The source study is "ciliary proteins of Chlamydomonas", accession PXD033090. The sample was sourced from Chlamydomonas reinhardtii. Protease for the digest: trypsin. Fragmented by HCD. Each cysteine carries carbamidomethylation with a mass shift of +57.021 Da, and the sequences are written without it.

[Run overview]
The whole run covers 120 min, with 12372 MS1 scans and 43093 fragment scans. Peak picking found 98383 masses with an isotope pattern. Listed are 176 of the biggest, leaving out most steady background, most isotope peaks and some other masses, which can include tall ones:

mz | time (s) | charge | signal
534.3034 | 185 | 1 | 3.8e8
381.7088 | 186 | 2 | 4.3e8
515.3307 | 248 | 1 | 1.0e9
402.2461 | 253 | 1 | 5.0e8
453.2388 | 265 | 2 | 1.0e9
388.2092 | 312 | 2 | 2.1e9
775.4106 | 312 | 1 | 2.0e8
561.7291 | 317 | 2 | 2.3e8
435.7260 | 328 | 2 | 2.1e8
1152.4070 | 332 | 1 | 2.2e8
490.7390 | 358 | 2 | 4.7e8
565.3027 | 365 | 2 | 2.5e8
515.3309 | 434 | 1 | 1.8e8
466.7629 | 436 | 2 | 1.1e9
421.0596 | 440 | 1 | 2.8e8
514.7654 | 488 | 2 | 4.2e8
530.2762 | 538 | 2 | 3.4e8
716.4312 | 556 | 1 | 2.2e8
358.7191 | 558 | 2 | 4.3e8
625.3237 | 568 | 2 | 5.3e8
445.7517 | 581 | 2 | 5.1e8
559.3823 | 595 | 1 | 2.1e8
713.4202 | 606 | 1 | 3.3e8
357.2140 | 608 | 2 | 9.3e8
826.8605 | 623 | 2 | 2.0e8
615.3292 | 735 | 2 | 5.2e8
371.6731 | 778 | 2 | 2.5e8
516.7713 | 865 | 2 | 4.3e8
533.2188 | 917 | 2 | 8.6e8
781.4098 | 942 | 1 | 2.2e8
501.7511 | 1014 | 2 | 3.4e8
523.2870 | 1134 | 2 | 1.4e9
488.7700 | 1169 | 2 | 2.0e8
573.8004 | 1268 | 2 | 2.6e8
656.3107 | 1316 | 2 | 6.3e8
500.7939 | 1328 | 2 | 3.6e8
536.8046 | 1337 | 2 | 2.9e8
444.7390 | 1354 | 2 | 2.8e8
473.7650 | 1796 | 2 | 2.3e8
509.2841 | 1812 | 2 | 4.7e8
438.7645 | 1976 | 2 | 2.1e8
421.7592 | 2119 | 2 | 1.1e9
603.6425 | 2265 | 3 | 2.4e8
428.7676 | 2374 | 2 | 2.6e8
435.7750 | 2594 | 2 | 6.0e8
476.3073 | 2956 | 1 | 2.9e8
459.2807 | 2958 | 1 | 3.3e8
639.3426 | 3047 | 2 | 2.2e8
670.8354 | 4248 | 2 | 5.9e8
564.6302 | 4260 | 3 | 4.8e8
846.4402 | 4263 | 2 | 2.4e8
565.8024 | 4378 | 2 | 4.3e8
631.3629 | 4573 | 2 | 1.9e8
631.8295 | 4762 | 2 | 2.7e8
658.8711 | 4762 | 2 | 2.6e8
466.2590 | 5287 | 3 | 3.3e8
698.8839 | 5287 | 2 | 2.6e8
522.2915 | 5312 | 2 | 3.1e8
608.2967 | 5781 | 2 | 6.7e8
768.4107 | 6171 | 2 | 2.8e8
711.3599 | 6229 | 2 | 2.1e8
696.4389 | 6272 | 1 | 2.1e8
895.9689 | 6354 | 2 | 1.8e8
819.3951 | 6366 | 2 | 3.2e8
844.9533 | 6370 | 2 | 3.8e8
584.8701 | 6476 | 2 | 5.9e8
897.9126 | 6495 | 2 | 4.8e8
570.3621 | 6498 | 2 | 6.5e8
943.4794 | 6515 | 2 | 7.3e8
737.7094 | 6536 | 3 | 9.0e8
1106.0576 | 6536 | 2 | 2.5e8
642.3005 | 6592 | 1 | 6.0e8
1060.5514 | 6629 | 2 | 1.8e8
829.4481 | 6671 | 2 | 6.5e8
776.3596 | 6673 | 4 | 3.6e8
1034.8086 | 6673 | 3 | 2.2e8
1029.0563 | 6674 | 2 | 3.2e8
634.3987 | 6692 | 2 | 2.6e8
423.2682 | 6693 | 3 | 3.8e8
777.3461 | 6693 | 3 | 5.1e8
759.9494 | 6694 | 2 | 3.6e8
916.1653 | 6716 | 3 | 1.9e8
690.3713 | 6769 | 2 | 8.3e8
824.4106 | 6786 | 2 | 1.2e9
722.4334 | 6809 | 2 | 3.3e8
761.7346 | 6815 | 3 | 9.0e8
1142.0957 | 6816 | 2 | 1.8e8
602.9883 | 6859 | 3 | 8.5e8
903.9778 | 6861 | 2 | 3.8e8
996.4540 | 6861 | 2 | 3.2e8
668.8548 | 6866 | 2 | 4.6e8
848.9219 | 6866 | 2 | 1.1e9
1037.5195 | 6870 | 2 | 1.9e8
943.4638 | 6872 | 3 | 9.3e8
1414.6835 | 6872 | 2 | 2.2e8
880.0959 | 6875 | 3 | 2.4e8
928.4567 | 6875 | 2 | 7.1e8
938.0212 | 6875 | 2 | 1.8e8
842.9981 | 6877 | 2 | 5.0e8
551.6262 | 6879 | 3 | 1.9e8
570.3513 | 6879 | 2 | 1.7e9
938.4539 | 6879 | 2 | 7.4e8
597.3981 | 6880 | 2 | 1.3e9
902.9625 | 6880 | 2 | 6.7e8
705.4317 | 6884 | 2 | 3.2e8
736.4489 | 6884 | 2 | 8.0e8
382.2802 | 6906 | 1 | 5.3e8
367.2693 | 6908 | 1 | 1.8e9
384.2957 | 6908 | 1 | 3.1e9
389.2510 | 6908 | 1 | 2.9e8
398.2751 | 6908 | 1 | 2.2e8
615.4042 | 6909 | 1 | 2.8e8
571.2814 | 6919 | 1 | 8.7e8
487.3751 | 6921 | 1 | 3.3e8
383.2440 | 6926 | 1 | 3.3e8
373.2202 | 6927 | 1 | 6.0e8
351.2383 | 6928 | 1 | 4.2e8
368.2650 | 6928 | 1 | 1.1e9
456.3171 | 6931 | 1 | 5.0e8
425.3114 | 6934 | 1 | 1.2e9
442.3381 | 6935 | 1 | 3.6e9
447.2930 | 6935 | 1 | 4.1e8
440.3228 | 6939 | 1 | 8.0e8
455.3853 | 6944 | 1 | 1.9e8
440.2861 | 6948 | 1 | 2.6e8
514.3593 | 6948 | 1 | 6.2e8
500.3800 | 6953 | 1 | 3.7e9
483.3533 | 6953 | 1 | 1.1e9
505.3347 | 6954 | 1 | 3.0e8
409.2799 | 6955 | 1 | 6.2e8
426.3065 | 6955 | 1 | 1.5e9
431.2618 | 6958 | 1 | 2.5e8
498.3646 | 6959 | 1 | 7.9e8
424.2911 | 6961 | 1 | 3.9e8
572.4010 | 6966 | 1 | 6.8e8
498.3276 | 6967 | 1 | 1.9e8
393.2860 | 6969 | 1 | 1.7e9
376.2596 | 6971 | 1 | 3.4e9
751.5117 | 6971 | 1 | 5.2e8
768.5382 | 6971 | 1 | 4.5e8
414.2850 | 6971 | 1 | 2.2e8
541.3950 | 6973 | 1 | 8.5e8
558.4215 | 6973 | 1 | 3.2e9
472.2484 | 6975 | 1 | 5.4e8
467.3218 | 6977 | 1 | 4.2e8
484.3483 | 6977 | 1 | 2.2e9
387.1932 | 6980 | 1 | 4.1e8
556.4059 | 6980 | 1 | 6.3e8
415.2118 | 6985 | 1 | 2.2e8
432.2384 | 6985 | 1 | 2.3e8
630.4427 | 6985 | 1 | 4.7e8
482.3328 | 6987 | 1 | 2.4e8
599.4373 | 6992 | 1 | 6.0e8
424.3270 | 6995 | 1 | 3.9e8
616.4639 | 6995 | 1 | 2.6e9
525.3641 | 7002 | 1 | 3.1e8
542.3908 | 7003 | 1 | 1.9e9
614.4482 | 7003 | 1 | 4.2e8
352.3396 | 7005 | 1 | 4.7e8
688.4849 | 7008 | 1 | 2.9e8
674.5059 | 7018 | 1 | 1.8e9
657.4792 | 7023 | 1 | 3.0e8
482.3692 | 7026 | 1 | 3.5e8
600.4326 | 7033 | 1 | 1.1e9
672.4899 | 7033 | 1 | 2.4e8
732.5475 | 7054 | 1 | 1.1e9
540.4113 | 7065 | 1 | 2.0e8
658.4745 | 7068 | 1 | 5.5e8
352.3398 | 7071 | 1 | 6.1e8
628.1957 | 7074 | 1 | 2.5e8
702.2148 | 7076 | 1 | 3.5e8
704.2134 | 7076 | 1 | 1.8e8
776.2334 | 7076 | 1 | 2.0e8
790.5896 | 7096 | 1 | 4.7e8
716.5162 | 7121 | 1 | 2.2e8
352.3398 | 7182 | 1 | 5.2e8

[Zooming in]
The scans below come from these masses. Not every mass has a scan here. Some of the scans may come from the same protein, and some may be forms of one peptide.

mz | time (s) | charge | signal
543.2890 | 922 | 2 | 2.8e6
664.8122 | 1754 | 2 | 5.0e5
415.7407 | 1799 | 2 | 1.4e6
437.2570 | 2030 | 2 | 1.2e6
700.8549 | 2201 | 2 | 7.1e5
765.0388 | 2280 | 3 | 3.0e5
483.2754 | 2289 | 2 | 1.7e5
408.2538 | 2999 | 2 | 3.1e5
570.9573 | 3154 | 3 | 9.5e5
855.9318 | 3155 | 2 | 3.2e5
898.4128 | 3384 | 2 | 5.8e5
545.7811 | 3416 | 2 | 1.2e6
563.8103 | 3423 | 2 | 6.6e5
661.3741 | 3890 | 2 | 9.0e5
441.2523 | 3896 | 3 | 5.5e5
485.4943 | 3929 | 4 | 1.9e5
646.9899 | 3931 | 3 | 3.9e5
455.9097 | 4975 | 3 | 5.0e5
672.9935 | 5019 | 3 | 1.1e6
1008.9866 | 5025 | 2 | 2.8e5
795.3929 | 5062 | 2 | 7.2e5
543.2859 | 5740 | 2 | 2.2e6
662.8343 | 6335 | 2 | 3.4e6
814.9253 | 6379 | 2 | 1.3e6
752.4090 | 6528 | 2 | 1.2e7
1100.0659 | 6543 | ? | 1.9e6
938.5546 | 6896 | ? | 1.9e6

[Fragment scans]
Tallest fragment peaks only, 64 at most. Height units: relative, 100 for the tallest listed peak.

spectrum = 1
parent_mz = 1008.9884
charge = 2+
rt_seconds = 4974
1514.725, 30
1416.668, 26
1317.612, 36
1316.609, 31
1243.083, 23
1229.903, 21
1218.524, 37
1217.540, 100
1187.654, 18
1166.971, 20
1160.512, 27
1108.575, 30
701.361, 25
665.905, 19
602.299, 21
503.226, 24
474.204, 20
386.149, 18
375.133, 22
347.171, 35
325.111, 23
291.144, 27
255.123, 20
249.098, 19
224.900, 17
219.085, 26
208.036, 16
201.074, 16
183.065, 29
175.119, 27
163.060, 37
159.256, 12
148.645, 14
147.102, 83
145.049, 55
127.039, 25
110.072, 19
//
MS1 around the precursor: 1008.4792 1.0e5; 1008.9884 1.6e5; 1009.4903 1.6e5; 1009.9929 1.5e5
Fragment assignments: 1217.540 y12, 1317.612 y13+i, 1316.609 y13, 1514.725 y15, 175.119 y1, 1160.512 y11, 701.361 b6, 503.226 b4, 375.133 int(CDV), 602.299 b5, 474.204 int(CDVV), 386.149 b3-H2O
Best hit: KCDVVVVGGGCGGIYSAYR
Est. probability: 90%
Could also be: none
Source protein: L-amino acid oxidase catalytic subunit M[alpha] (LAO1, O04923)

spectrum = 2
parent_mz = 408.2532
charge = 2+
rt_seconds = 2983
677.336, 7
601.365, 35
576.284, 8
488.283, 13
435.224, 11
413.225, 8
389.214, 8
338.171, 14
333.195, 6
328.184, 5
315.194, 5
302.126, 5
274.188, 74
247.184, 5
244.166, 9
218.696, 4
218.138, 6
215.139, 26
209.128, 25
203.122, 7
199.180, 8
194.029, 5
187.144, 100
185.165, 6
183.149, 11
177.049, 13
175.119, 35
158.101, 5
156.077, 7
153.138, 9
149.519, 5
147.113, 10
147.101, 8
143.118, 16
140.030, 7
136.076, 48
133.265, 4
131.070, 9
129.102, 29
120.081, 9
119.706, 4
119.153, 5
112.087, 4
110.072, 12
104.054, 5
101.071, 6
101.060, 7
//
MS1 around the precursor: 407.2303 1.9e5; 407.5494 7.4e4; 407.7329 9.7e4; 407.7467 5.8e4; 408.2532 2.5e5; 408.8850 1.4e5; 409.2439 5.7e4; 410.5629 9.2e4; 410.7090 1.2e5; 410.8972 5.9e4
Fragment assignments: 187.144 a2, 274.188 y2, 175.119 y1, 601.365 y5, 215.139 b2, 488.283 y4, 389.214 y3, 328.184 int(IVD), 112.087 Imm-R-NH3
Best hit: TLIVDVR
Est. probability: 98%
Could also be: none
Source protein: Arsenate reductase (ACR2.2, A8IUB5)

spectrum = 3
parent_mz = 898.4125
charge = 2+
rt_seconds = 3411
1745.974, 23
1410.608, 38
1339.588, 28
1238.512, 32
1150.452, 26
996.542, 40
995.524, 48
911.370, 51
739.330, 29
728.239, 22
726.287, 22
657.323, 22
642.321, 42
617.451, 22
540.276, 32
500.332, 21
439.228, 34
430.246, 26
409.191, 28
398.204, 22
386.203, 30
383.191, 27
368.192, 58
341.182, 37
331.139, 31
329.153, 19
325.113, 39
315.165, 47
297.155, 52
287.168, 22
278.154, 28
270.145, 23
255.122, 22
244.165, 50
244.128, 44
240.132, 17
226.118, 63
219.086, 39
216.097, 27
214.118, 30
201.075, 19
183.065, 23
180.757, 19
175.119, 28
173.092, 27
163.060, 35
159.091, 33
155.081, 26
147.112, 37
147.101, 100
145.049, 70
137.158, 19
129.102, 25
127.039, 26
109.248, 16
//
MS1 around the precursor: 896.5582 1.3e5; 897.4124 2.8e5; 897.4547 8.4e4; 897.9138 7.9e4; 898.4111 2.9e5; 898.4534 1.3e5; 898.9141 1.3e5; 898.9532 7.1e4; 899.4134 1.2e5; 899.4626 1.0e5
Fragment assignments: 226.118 b3-H2O, 368.192 b5-H2O, 297.155 b4-H2O, 911.370 y8, 315.165 b4, 244.128 b3, 1410.608 y13, 147.112 y1, 439.228 b6-H2O, 540.276 b7-H2O, 1238.512 y11, 386.203 b5, 214.118 int(AAA), 739.330 y6, 1339.588 y12, 278.154 y2, 409.191 y3, 173.092 b2, 1150.452 y10-NH3, 155.081 b2-H2O, 129.102 y1-H2O, 287.168 a4
Best hit: ATAAAATAQQGDAMQMMK
Est. probability: 99%
Could also be: none
Source protein: Uncharacterized protein (CHLRE_16g654800v5, A0A2K3CT47)

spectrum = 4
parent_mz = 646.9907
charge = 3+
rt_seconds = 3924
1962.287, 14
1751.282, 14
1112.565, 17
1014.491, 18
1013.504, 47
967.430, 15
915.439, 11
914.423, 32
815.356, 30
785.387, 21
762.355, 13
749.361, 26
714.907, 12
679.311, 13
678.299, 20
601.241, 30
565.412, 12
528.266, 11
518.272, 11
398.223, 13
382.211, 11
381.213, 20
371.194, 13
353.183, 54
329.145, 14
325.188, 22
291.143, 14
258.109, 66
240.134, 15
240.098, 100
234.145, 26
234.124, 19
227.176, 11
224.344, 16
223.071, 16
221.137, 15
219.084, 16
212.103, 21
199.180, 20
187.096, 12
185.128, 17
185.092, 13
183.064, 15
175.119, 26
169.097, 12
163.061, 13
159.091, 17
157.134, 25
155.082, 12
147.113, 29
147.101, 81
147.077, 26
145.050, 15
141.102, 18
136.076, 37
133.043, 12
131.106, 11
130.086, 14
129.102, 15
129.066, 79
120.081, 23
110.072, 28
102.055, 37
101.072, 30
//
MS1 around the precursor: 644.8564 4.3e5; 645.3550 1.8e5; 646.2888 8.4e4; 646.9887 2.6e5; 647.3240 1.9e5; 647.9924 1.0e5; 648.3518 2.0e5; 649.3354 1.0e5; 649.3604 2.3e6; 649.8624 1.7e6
Fragment assignments: 240.098 b2-H2O, 258.109 b2, 353.183 b3-H2O, 1013.504 y8, 102.055 a1, 914.423 y7, 101.072 Imm-Q, 815.356 y6, 147.113 y1, 110.072 Imm-H, 234.145 y2, 749.361 y13²⁺, 120.081 Imm-F, 381.213 y3, 678.299 y5, 1112.565 y9, 129.102 y1-H2O, 329.145 int(AEQ), 130.086 y1-NH3, 371.194 b3, 133.043 Imm-C(cam), 518.272 y4
Best hit: EQLAGAEQVVVHCHFSK
Est. probability: 99%
Could also be: none
Source protein: Arsenate reductase (ACR2.2, A8IUB5)

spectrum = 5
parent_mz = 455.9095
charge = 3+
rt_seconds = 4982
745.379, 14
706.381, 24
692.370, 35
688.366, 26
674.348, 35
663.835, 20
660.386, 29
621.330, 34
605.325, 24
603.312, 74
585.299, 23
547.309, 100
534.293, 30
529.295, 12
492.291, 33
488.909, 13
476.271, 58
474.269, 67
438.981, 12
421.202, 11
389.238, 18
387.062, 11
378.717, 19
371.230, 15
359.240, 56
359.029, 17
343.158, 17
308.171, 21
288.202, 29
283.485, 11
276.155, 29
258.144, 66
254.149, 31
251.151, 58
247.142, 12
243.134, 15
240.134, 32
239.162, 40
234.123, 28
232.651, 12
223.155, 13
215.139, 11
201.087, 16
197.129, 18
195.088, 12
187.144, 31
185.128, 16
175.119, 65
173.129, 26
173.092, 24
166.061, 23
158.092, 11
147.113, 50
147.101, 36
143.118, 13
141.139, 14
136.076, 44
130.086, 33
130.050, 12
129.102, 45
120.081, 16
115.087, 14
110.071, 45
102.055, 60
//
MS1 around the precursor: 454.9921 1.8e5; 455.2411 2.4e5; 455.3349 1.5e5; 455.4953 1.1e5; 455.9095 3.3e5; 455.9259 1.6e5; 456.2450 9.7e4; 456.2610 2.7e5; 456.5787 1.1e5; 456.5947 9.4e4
Fragment assignments: 603.312 y5, 474.269 y4, 175.119 y1, 102.055 Imm-E, 251.151 b2, 359.240 y3, 110.071 Imm-H, 674.348 y6, 692.370 b7, 621.330 b6, 492.291 b5, 288.202 y2, 585.299 y5-H2O, 308.171 b3, 343.158 int(AEAA), 745.379 y7, 223.155 a2, 158.092 y1-NH3
Best hit: LHGLAEAAEDALR
Est. probability: 99%
Could also be: none
Source protein: Uncharacterized protein (CHLRE_16g654800v5, A0A2K3CT47)
Apparently also in the isolation window: KELYATIASLEK, 3+, precursor 455.93. Ions: 147.113 y1, 258.144 b2, 276.155 y2, 371.230 b3, 389.238 y3, 476.271 y4, 534.293 b4, 547.309 y5, 605.325 b5

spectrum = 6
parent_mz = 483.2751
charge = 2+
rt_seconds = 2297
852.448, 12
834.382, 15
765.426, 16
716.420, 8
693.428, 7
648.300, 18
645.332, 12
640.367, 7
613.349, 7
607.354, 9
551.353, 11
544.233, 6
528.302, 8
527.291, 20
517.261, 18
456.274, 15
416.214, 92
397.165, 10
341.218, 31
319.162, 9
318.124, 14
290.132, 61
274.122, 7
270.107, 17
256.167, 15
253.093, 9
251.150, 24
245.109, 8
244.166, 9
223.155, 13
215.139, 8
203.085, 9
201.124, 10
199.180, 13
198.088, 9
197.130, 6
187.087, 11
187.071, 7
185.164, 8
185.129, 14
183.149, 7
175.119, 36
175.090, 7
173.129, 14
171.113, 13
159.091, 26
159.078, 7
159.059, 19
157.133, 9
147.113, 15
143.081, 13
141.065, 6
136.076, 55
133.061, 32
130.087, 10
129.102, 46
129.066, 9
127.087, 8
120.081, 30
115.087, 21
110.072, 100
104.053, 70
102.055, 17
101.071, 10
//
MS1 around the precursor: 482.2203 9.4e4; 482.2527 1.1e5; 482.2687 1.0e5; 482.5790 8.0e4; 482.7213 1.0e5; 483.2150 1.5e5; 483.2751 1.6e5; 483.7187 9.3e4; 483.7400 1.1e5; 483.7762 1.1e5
Fragment assignments: 416.214 b5, 136.076 Imm-Y, 175.119 y1, 341.218 int(AGLV), 765.426 y7, 173.129 a2, 852.448 y8, 201.124 b2, 607.354 y5
Best hit: LSSAGLVYR
Est. probability: 98%
Could also be: none
Source protein: Metal-dependent protein hydrolase (CHLRE_02g118900v5, A0A2K3E3H5)
Apparently also in the isolation window: MWMTPGDK, 2+, precursor 483.22. Ions: 147.113 y1, 318.124 b2, 319.162 y3, 517.261 y5, 648.300 y6, 834.382 y7

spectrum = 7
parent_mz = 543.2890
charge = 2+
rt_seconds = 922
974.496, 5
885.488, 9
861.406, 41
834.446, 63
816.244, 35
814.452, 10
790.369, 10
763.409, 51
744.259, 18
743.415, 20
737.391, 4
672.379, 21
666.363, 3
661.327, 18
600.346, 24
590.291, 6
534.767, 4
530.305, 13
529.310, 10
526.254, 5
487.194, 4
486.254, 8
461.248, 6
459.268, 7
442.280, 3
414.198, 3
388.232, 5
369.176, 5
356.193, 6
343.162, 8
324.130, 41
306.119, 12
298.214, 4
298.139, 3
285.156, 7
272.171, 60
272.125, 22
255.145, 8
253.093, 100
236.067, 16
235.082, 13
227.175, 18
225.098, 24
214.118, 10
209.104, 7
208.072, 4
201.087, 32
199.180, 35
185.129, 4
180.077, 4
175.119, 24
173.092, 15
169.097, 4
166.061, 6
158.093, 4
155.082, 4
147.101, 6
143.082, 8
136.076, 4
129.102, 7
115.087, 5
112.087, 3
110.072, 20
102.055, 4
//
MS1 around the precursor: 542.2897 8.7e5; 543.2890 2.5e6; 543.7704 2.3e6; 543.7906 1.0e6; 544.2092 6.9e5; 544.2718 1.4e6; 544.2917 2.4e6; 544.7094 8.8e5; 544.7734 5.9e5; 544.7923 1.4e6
Fragment assignments: 201.087 b2, 175.119 y1, 272.125 b3, 672.379 y8, 743.415 y9, 173.092 a2, 530.305 y6, 214.118 int(AAA), 814.452 y10, 885.488 y11, 343.162 b4, 459.268 y5, 285.156 int(AAAA), 388.232 y4, 102.055 Imm-E, 158.093 y1-NH3, 414.198 b5, 112.087 Imm-R-NH3
Best hit: AEAAAAAAAAAAR
Est. probability: 99%
Could also be: none
Source protein: Uncharacterized protein (CHLRE_16g654800v5, A0A2K3CT47)

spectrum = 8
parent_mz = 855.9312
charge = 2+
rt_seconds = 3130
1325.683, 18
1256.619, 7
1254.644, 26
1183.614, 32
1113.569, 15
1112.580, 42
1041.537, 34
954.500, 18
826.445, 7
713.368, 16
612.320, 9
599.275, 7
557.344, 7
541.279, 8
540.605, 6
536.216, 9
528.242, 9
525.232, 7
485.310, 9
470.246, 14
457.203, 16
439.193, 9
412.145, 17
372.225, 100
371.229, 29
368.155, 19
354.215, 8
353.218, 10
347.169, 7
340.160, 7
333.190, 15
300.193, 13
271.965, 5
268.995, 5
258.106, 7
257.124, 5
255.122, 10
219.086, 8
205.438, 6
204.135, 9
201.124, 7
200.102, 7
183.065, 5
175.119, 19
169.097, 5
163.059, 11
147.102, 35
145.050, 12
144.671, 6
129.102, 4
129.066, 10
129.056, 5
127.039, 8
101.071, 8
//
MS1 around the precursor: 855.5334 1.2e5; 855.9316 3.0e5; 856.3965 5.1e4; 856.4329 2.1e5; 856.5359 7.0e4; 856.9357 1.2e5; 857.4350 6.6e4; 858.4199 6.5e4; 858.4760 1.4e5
Fragment assignments: 1112.580 y11, 1041.537 y10, 1183.614 y12, 1254.644 y13, 175.119 y1, 368.155 b5-H2O, 1325.683 y14, 954.500 y9, 457.203 b6, 713.368 y7, 470.246 y4, 129.066 b2, 528.242 b7, 439.193 b6-H2O, 612.320 y6, 101.071 a2, 541.279 y5, 826.445 y8, 200.102 int(GAA), 599.275 b8, 258.106 b3
Best hit: GAEGAAAAASQLTAASHAR
Est. probability: 99%
Could also be: none
Source protein: Uncharacterized protein (CHLRE_16g654800v5, A0A2K3CT47)

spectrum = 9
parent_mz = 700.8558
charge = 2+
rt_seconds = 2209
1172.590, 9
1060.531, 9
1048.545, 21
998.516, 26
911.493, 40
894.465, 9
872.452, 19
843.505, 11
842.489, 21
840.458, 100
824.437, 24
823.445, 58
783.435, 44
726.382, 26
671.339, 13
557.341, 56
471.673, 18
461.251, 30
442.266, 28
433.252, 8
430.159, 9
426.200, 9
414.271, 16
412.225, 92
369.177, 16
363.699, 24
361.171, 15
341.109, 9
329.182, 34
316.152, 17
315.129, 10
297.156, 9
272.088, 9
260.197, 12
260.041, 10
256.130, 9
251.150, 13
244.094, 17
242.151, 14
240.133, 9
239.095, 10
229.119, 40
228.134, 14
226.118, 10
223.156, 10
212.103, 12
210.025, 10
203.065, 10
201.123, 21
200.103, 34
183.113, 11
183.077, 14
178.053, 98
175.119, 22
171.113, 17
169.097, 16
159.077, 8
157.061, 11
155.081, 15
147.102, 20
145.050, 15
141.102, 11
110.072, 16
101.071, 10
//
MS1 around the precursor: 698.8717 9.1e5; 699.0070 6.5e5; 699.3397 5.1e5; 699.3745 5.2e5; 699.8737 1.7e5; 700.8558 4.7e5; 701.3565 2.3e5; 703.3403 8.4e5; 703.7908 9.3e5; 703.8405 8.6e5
Fragment assignments: 840.458 y8, 557.341 y5, 783.435 y7, 229.119 b2, 911.493 y9, 175.119 y1, 201.123 a2, 316.152 b3, 226.118 int(AGP), 894.465 y9-NH3, 1172.590 y12
Best hit: IDSSSAGPEPTLAR
Est. probability: 99%
Could also be: none
Source protein: Uncharacterized protein (CHLRE_16g654800v5, A0A2K3CT47)

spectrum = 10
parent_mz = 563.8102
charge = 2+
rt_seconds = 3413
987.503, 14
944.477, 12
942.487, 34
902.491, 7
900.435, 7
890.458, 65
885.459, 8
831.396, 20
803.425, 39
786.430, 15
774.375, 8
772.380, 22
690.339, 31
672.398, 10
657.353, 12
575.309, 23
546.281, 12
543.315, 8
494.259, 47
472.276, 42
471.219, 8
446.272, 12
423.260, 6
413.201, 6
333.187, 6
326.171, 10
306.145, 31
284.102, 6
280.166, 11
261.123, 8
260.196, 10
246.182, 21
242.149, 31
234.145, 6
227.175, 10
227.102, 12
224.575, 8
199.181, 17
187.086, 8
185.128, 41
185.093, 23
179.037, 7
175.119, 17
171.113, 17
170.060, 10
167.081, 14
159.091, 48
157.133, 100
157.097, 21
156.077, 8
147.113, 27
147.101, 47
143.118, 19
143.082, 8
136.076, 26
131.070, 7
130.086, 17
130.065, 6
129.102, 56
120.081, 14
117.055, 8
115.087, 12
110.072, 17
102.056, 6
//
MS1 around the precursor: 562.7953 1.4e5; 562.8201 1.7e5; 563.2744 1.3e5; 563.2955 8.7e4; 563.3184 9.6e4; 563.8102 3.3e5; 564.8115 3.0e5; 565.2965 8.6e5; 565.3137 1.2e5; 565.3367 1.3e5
Fragment assignments: 157.133 a2, 129.102 y1-H2O, 472.276 y4, 185.128 b2, 942.487 y9, 242.149 b3, 147.113 y1, 772.380 y7, 246.182 y2, 130.086 y1-NH3, 657.353 y6, 326.171 int(PEV), 885.459 y8, 543.315 y5, 102.056 Imm-E
Best hit: ALGLDNAPEVK
Est. probability: 99%
Could also be: none
Source protein: Arsenate reductase (ACR2.2, A8IUB5)

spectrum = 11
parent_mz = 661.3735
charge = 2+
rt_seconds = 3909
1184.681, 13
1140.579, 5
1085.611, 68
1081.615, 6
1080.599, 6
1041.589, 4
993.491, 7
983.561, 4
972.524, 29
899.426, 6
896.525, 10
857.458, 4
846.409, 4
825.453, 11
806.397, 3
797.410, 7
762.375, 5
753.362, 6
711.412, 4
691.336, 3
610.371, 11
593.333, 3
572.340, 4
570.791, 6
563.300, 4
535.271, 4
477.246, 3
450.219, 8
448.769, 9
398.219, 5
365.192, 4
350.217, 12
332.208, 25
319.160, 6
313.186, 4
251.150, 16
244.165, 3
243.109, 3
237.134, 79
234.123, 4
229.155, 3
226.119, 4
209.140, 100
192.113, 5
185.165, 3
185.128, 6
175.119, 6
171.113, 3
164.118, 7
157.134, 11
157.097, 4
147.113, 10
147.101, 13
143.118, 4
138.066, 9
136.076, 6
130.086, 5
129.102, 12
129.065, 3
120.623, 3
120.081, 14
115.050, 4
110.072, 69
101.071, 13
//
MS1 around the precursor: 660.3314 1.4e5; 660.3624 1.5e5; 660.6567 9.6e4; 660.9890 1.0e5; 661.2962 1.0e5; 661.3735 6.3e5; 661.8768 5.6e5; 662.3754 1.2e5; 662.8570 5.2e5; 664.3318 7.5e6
Fragment assignments: 209.140 a2, 237.134 b2, 110.072 Imm-H, 1085.611 y9, 972.524 y8, 332.208 b3-H2O, 120.081 Imm-F, 101.071 Imm-Q, 1184.681 y10, 350.217 b3, 610.371 y5, 825.453 y7, 711.412 y6, 226.119 int(PQ), 229.155 y2, 593.333 y5-NH3
Best hit: HVIFNTPQRPL
Est. probability: 99%
Could also be: none
Source protein: L-amino acid oxidase catalytic subunit M[alpha] (LAO1, O04923)

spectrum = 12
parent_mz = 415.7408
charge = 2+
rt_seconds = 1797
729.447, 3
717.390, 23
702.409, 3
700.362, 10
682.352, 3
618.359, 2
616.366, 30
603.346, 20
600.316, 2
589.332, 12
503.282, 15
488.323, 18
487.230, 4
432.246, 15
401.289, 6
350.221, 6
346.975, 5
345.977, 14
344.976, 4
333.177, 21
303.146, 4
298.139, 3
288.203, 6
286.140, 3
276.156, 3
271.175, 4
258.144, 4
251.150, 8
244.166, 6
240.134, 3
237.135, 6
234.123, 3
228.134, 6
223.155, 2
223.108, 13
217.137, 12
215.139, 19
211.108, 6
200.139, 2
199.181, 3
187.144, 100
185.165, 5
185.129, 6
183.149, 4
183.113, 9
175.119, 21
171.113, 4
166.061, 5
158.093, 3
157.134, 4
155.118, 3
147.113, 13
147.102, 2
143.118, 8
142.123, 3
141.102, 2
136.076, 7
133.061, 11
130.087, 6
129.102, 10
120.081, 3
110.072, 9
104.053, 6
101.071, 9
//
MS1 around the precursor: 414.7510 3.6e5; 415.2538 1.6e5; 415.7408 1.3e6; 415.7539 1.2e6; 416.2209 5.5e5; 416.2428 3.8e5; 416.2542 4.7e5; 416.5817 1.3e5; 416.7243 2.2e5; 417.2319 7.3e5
Fragment assignments: 717.390 y6, 175.119 y1, 603.346 y5, 488.323 y4, 700.362 y6-NH3, 288.203 y2, 228.134 b2, 211.108 b2-NH3, 401.289 y3, 271.175 y2-NH3, 158.093 y1-NH3, 200.139 a2
Best hit: LNDSLLR
Est. probability: 99%
Could also be: none
Source protein: Uncharacterized protein (CHLRE_16g654800v5, A0A2K3CT47)
Apparently also in the isolation window: TLLAVGEK, 2+, precursor 415.75. Ions: 147.113 y1, 215.139 b2, 276.156 y2, 333.177 y3, 432.246 y4, 503.282 y5, 616.366 y6, 729.447 y7

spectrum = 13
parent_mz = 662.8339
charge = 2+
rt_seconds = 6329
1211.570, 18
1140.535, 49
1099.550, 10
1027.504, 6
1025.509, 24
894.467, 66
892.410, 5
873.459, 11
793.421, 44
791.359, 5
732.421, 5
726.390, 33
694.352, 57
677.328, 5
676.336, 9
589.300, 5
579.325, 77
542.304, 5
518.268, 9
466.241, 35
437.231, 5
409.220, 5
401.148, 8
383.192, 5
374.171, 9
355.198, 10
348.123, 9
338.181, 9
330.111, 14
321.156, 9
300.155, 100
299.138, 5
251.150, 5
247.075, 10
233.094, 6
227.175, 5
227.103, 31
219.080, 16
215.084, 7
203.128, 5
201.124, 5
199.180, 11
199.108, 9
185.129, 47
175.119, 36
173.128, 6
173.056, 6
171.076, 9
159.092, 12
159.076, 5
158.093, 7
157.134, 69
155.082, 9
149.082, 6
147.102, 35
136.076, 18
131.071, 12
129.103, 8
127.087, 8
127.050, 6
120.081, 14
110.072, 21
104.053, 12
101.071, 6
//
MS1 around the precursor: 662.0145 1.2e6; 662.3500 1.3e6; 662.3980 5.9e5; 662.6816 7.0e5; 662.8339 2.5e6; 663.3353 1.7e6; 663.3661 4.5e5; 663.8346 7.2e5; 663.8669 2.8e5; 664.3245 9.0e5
Fragment assignments: 300.155 b3, 579.325 y5, 157.134 a2, 894.467 y8, 694.352 y6, 1140.535 y10, 185.129 b2, 793.421 y7, 175.119 y1, 466.241 y4, 1025.509 y9, 136.076 Imm-Y, 1211.570 y11, 219.080 int(DM-CO), 330.111 int(DMT-H2O), 104.053 Imm-M, 247.075 int(DM), 321.156 y2-NH3, 676.336 y6-H2O, 348.123 int(DMT), 338.181 y2, 215.084 int(MT-H2O), 158.093 y1-NH3, 233.094 int(MT), 173.128 int(TV-CO), 201.124 int(TV), 409.220 y3, 677.328 y6-NH3
Best hit: LADMTVDLGAYR
Est. probability: 99%
Could also be: none
Source protein: L-amino acid oxidase catalytic subunit M[alpha] (LAO1, O04923)

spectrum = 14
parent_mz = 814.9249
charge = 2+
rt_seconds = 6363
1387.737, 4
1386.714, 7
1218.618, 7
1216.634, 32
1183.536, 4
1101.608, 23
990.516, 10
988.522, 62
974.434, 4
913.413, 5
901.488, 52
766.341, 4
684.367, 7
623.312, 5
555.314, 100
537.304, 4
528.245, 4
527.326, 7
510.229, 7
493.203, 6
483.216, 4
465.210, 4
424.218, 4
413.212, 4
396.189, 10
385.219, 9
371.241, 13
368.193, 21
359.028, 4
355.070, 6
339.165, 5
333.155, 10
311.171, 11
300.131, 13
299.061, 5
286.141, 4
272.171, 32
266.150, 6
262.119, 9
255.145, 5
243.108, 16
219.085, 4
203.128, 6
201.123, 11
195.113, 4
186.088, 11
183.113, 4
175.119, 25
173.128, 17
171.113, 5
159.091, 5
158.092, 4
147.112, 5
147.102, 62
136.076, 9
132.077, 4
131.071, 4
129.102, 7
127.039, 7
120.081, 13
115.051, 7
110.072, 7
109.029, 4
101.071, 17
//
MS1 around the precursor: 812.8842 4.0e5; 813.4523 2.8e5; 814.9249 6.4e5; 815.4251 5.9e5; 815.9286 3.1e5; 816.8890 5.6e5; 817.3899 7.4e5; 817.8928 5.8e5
Fragment assignments: 988.522 y9, 901.488 y8, 1216.634 y11, 272.171 y2, 175.119 y1, 1101.608 y10, 101.071 Imm-Q, 173.128 int(IS-CO), 243.108 b3, 300.131 b4, 371.241 y3, 201.123 int(IS), 186.088 int(GQ), 396.189 b5-NH3, 385.219 a5, 136.076 Imm-Y, 510.229 b6-H2O, 115.051 b2, 527.326 y5, 623.312 b7-H2O, 171.113 int(GL), 255.145 y2-NH3, 286.141 int(GLD), 528.245 b6, 413.212 b5, 183.113 int(IS-H2O), 158.092 y1-NH3
Best hit: GGQGLDISPYNGVVPR
Est. probability: 99%
Could also be: none
Source protein: L-amino acid oxidase catalytic subunit M[alpha] (LAO1, O04923)

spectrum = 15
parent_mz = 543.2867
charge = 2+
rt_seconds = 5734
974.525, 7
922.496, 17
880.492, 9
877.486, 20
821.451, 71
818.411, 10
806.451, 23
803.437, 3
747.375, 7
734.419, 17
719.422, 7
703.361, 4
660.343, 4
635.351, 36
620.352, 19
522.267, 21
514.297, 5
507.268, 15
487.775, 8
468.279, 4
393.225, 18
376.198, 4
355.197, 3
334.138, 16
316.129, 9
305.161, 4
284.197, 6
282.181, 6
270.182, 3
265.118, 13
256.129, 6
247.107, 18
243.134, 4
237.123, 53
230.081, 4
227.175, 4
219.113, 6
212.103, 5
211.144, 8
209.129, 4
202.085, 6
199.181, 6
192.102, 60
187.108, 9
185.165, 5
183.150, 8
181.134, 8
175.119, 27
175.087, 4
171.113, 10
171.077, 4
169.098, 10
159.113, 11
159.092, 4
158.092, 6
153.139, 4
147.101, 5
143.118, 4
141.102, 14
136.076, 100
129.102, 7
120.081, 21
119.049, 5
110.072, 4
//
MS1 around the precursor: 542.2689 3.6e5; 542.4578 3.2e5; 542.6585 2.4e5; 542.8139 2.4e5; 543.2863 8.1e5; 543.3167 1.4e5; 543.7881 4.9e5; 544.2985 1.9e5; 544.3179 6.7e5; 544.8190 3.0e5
Fragment assignments: 136.076 Imm-Y, 821.451 y7, 237.123 a2, 635.351 y5, 175.119 y1, 522.267 y4, 120.081 Imm-F, 247.107 b2-H2O, 393.225 y3, 922.496 y8, 734.419 y6, 334.138 b3-H2O, 265.118 b2, 159.113 int(SV-CO), 169.098 int(SV-H2O), 187.108 int(SV), 219.113 int(AF), 158.092 y1-NH3, 305.161 y2-NH3, 243.134 int(LE), 376.198 y3-NH3, 803.437 y7-H2O
Best hit: YTSVLEAFR
Est. probability: 99%
Could also be: none
Source protein: Uncharacterized protein (CHLRE_16g654800v5, A0A2K3CT47)

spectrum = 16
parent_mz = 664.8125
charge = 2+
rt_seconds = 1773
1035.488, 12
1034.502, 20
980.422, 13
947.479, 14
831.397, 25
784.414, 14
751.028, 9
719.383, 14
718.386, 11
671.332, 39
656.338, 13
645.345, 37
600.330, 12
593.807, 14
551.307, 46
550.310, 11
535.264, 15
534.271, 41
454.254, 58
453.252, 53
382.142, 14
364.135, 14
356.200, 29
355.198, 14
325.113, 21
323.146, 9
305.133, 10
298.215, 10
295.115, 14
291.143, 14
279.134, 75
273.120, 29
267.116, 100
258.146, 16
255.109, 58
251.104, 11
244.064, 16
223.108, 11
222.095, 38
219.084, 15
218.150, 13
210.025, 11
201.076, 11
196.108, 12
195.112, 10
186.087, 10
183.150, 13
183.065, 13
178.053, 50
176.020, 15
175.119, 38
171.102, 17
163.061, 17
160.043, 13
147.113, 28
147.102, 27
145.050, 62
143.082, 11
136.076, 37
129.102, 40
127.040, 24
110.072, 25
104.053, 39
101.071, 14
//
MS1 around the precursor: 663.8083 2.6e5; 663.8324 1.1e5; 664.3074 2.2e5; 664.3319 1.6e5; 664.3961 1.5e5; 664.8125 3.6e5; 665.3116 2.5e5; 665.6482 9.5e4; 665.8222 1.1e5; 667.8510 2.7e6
Fragment assignments: 267.116 a2, 534.271 y5, 129.102 y1-H2O, 104.053 Imm-M, 671.332 y6, 136.076 Imm-Y, 147.113 y1, 110.072 Imm-H, 1034.502 y9, 947.479 y8, 295.115 b2, 784.414 y7, 364.135 b3-H2O, 382.142 b3, 101.071 Imm-Q, 218.150 y2, 980.422 b8, 323.146 int(HGQ)
Best hit: MYSYLHGQMAK
Est. probability: 99%
Could also be: none
Source protein: Uncharacterized protein (CHLRE_16g654800v5, A0A2K3CT47)

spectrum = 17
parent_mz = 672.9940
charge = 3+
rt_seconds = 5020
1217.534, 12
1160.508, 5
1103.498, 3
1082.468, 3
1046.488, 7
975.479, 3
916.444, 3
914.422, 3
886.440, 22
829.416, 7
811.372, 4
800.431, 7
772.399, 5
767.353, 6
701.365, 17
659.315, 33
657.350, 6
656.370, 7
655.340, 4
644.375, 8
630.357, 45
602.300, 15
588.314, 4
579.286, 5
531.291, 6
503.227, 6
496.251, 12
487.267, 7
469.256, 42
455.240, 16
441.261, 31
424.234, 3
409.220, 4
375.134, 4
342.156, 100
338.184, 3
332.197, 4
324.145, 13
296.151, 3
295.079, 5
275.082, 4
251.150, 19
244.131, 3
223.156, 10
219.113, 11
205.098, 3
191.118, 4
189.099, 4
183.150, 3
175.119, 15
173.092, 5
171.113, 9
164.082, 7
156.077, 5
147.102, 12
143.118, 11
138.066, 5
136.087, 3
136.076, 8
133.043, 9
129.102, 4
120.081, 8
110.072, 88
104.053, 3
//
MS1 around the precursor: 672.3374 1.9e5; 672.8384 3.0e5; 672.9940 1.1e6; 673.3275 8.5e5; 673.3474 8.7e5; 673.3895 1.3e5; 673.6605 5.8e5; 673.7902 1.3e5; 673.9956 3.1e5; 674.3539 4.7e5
The same neutral mass as scan 1, in a different charge state. The peaks in common include scan 1's b4, b5, b6, y1, y11 and y12.
Fragment assignments: 659.315 y5, 886.440 y8, 701.365 b6, 602.300 b5, 175.119 y1, 496.251 y4, 1217.534 y12, 133.043 Imm-C(cam), 136.076 Imm-Y, 829.416 y7, 800.431 b7, 503.227 b4, 772.399 y6, 1160.508 y11, 409.220 y3, 375.134 int(CDV), 275.082 int(GGC), 338.184 y2, 1103.498 y10
Best hit: KCDVVVVGGGCGGIYSAYR
Est. probability: 99%
Could also be: none
Source protein: L-amino acid oxidase catalytic subunit M[alpha] (LAO1, O04923)

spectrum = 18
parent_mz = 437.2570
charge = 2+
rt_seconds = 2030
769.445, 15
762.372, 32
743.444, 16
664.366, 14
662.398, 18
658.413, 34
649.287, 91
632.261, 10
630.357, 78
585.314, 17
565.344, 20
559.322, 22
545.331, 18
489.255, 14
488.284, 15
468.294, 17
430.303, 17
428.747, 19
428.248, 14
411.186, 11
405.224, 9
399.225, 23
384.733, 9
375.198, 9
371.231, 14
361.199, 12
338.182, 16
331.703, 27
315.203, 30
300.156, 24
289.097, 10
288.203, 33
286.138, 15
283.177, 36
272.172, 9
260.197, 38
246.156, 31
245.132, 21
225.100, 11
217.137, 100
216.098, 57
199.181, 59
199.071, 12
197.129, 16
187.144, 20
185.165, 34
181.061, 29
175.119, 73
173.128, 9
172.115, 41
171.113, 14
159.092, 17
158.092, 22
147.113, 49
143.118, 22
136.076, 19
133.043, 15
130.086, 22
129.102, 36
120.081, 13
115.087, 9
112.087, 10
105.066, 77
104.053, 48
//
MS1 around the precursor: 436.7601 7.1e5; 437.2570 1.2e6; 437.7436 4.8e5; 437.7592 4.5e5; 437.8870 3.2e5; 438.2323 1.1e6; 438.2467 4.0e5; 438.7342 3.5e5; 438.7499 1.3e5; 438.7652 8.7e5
Fragment assignments: 216.098 b2, 147.113 y1, 260.197 y2, 129.102 y1-H2O, 658.413 y6, 130.086 y1-NH3, 428.747 parent-NH3²⁺, 545.331 y5, 430.303 y4, 769.445 y7-NH3, 428.248 parent-H2O²⁺, 199.071 b2-NH3, 384.733 y7-H2O²⁺
Best hit: SQLDAVIK
Est. probability: 90%
Could also be: none
Source protein: Arsenate reductase (ACR2.2, A8IUB5)

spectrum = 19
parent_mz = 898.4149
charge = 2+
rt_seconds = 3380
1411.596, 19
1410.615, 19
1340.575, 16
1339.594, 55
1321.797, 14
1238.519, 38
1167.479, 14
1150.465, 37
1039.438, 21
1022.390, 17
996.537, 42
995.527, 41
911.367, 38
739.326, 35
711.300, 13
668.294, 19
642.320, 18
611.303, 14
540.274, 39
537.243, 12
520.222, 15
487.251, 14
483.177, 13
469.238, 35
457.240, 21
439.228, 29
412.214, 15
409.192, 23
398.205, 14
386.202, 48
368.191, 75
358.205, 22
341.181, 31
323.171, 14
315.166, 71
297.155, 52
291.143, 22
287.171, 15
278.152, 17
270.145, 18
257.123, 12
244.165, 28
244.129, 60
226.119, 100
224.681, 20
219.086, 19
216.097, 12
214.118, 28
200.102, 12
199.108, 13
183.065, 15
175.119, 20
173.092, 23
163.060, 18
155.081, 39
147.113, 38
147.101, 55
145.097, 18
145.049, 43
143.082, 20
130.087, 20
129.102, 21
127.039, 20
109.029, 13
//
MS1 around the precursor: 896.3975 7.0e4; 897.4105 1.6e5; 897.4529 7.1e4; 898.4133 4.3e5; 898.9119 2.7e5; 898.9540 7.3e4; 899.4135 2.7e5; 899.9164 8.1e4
The same precursor as scan 3. Shared peaks include that scan's y1, y2, y3, y6, y8, y11, y12 and y13.
Fragment assignments: 226.119 b3-H2O, 368.191 b5-H2O, 315.166 b4, 244.129 b3, 1339.594 y12, 297.155 b4-H2O, 386.202 b5, 540.274 b7-H2O, 155.081 b2-H2O, 1238.519 y11, 147.113 y1, 911.367 y8, 1150.465 y10-NH3, 739.326 y6, 439.228 b6-H2O, 214.118 int(AAA), 173.092 b2, 409.192 y3, 358.205 a5, 457.240 b6, 1039.438 y9, 129.102 y1-H2O, 143.082 int(AA), 130.087 y1-NH3, 668.294 y5, 1410.615 y13, 145.097 a2, 278.152 y2, 520.222 y9²⁺, 287.171 a4, 611.303 b8-H2O, 1167.479 y10, 537.243 y4, 200.102 int(AQ), 257.123 int(QQ)
Best hit: ATAAAATAQQGDAMQMMK
Est. probability: 99%
Could also be: none
Source protein: Uncharacterized protein (CHLRE_16g654800v5, A0A2K3CT47)

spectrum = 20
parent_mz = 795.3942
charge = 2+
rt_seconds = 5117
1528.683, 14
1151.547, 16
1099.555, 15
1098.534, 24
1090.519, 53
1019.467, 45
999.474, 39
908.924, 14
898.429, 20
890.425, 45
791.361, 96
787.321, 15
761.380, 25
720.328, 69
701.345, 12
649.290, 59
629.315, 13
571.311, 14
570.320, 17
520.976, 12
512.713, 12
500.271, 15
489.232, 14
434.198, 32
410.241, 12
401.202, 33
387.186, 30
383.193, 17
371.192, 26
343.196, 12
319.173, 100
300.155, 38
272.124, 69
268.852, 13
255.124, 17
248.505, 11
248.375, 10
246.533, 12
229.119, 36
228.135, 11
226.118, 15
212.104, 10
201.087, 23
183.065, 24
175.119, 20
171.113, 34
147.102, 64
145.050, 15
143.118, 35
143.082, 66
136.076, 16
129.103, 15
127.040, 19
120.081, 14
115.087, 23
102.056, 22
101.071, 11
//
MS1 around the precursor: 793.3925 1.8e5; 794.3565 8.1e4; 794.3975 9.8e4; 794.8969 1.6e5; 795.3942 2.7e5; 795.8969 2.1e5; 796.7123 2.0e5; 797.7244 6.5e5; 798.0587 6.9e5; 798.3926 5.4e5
Fragment assignments: 319.173 y3, 791.361 y9, 720.328 y8, 143.082 int(AA), 649.290 y7, 1090.519 y12, 1019.467 y11, 890.425 y10, 300.155 int(DLA), 229.119 int(DL), 143.118 a2, 171.113 b2, 401.202 int(TDLA), 434.198 y4, 387.186 b4, 371.192 int(AEVA), 115.087 int(AA-CO), 201.087 int(AE), 102.056 Imm-E, 175.119 y1, 500.271 b5, 571.311 b6, 701.345 y15-H2O²⁺
Best hit: AVTDLAEVAAGASDGSR
Est. probability: 99%
Could also be: none
Source protein: Uncharacterized protein (CHLRE_16g654800v5, A0A2K3CT47)

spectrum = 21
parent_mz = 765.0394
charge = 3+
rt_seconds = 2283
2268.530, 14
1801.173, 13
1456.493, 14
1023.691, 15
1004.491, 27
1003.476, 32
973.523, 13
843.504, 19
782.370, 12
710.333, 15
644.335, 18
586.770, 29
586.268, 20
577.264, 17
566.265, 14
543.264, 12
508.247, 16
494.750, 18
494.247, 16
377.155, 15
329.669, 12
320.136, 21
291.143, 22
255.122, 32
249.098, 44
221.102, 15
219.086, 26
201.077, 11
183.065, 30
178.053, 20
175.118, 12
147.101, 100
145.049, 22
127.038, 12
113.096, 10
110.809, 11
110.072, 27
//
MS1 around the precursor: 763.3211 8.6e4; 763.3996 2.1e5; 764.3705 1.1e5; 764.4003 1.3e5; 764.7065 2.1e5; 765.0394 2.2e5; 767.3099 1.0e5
Fragment assignments: nothing assigned
Best hit: not identified

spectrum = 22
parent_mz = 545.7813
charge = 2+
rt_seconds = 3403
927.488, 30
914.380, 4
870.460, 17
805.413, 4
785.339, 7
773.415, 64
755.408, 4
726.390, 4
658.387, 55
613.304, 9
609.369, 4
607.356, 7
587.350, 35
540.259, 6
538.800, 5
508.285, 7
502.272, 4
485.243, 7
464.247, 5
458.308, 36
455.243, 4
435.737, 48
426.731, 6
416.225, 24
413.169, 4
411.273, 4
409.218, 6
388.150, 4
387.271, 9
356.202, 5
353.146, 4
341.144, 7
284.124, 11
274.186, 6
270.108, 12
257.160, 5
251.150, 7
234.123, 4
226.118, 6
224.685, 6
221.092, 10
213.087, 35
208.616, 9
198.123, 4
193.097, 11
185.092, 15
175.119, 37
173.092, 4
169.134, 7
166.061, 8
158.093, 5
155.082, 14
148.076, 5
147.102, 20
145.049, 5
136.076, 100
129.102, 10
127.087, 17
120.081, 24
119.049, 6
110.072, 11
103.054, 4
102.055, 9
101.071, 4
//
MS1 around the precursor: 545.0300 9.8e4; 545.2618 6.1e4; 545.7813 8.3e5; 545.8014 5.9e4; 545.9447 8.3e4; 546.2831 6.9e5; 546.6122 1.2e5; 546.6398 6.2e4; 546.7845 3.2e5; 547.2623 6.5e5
Fragment assignments: 136.076 Imm-Y, 773.415 y7, 658.387 y6, 435.737 y8²⁺, 175.119 y1, 458.308 y4, 213.087 int(PD), 587.350 y5, 927.488 y9, 870.460 y8, 127.087 int(GP-CO), 185.092 int(PD-CO), 155.082 int(GP), 270.108 int(GPD), 284.124 int(PDA), 193.097 a2, 221.092 b2, 387.271 y3, 102.055 Imm-E, 341.144 int(GPDA), 274.186 y2, 426.731 y8-H2O²⁺, 257.160 y2-NH3, 464.247 y9²⁺, 158.093 y1-NH3, 455.243 y9-H2O²⁺, 413.169 int(PDAE), 755.408 y7-H2O
Best hit: YGPDAEALVR
Est. probability: 99%
Could also be: none
Source protein: Uncharacterized protein (CHLRE_16g654800v5, A0A2K3CT47)

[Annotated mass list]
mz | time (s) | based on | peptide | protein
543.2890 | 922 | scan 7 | AEAAAAAAAAAAR | Uncharacterized protein (A0A2K3CT47)
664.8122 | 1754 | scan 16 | MYSYLHGQMAK | Uncharacterized protein (A0A2K3CT47)
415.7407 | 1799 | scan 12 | LNDSLLR | Uncharacterized protein (A0A2K3CT47)
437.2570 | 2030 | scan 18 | SQLDAVIK | ACR2.2
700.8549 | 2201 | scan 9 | IDSSSAGPEPTLAR | Uncharacterized protein (A0A2K3CT47)
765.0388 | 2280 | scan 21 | unknown | -
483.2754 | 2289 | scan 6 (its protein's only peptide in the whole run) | LSSAGLVYR | Metal-dependent protein hydrolase (A0A2K3E3H5) (rests on one peptide)
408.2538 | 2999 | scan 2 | TLIVDVR | ACR2.2
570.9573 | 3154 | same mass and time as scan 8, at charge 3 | GAEGAAAAASQLTAASHAR | Uncharacterized protein (A0A2K3CT47)
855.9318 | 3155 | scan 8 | GAEGAAAAASQLTAASHAR | Uncharacterized protein (A0A2K3CT47)
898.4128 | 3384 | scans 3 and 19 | ATAAAATAQQGDAMQMMK | Uncharacterized protein (A0A2K3CT47)
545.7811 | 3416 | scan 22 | YGPDAEALVR | Uncharacterized protein (A0A2K3CT47)
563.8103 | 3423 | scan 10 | ALGLDNAPEVK | ACR2.2
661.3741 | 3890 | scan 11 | HVIFNTPQRPL | LAO1
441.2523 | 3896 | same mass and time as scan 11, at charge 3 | HVIFNTPQRPL | LAO1
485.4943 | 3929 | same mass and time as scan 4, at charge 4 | EQLAGAEQVVVHCHFSK | ACR2.2
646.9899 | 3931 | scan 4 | EQLAGAEQVVVHCHFSK | ACR2.2
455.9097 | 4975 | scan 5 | LHGLAEAAEDALR | Uncharacterized protein (A0A2K3CT47)
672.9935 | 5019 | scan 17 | KCDVVVVGGGCGGIYSAYR | LAO1
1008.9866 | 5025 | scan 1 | KCDVVVVGGGCGGIYSAYR | LAO1
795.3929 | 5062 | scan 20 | AVTDLAEVAAGASDGSR | Uncharacterized protein (A0A2K3CT47)
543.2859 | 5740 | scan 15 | YTSVLEAFR | Uncharacterized protein (A0A2K3CT47)
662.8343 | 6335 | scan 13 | LADMTVDLGAYR | LAO1
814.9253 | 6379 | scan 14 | GGQGLDISPYNGVVPR | LAO1
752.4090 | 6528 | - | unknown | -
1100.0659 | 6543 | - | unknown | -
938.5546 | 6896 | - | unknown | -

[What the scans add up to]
- Scans 1, 11, 13, 14 and 17: 4 peptides of L-amino acid oxidase catalytic subunit M[alpha] (LAO1, O04923). These scans cover residues 51-69, 102-113, 214-224 and 332-347 of its 560 residues.
- Scans 2, 4, 10 and 18: 4 peptides of Arsenate reductase (ACR2.2, A8IUB5). These scans cover residues 32-38, 65-89 and 105-115 of its 147 residues.
- Scans 3, 5, 7, 8, 9, 12, 15, 16, 19, 20 and 22: 10 peptides of Uncharacterized protein (CHLRE_16g654800v5, A0A2K3CT47). These scans cover residues 2117-2123, 2147-2157, 2354-2371, 2666-2682, 2913-2925, 2936-2954, 3141-3150, 3159-3167, 3244-3256 and 3287-3300 of its 3392 residues.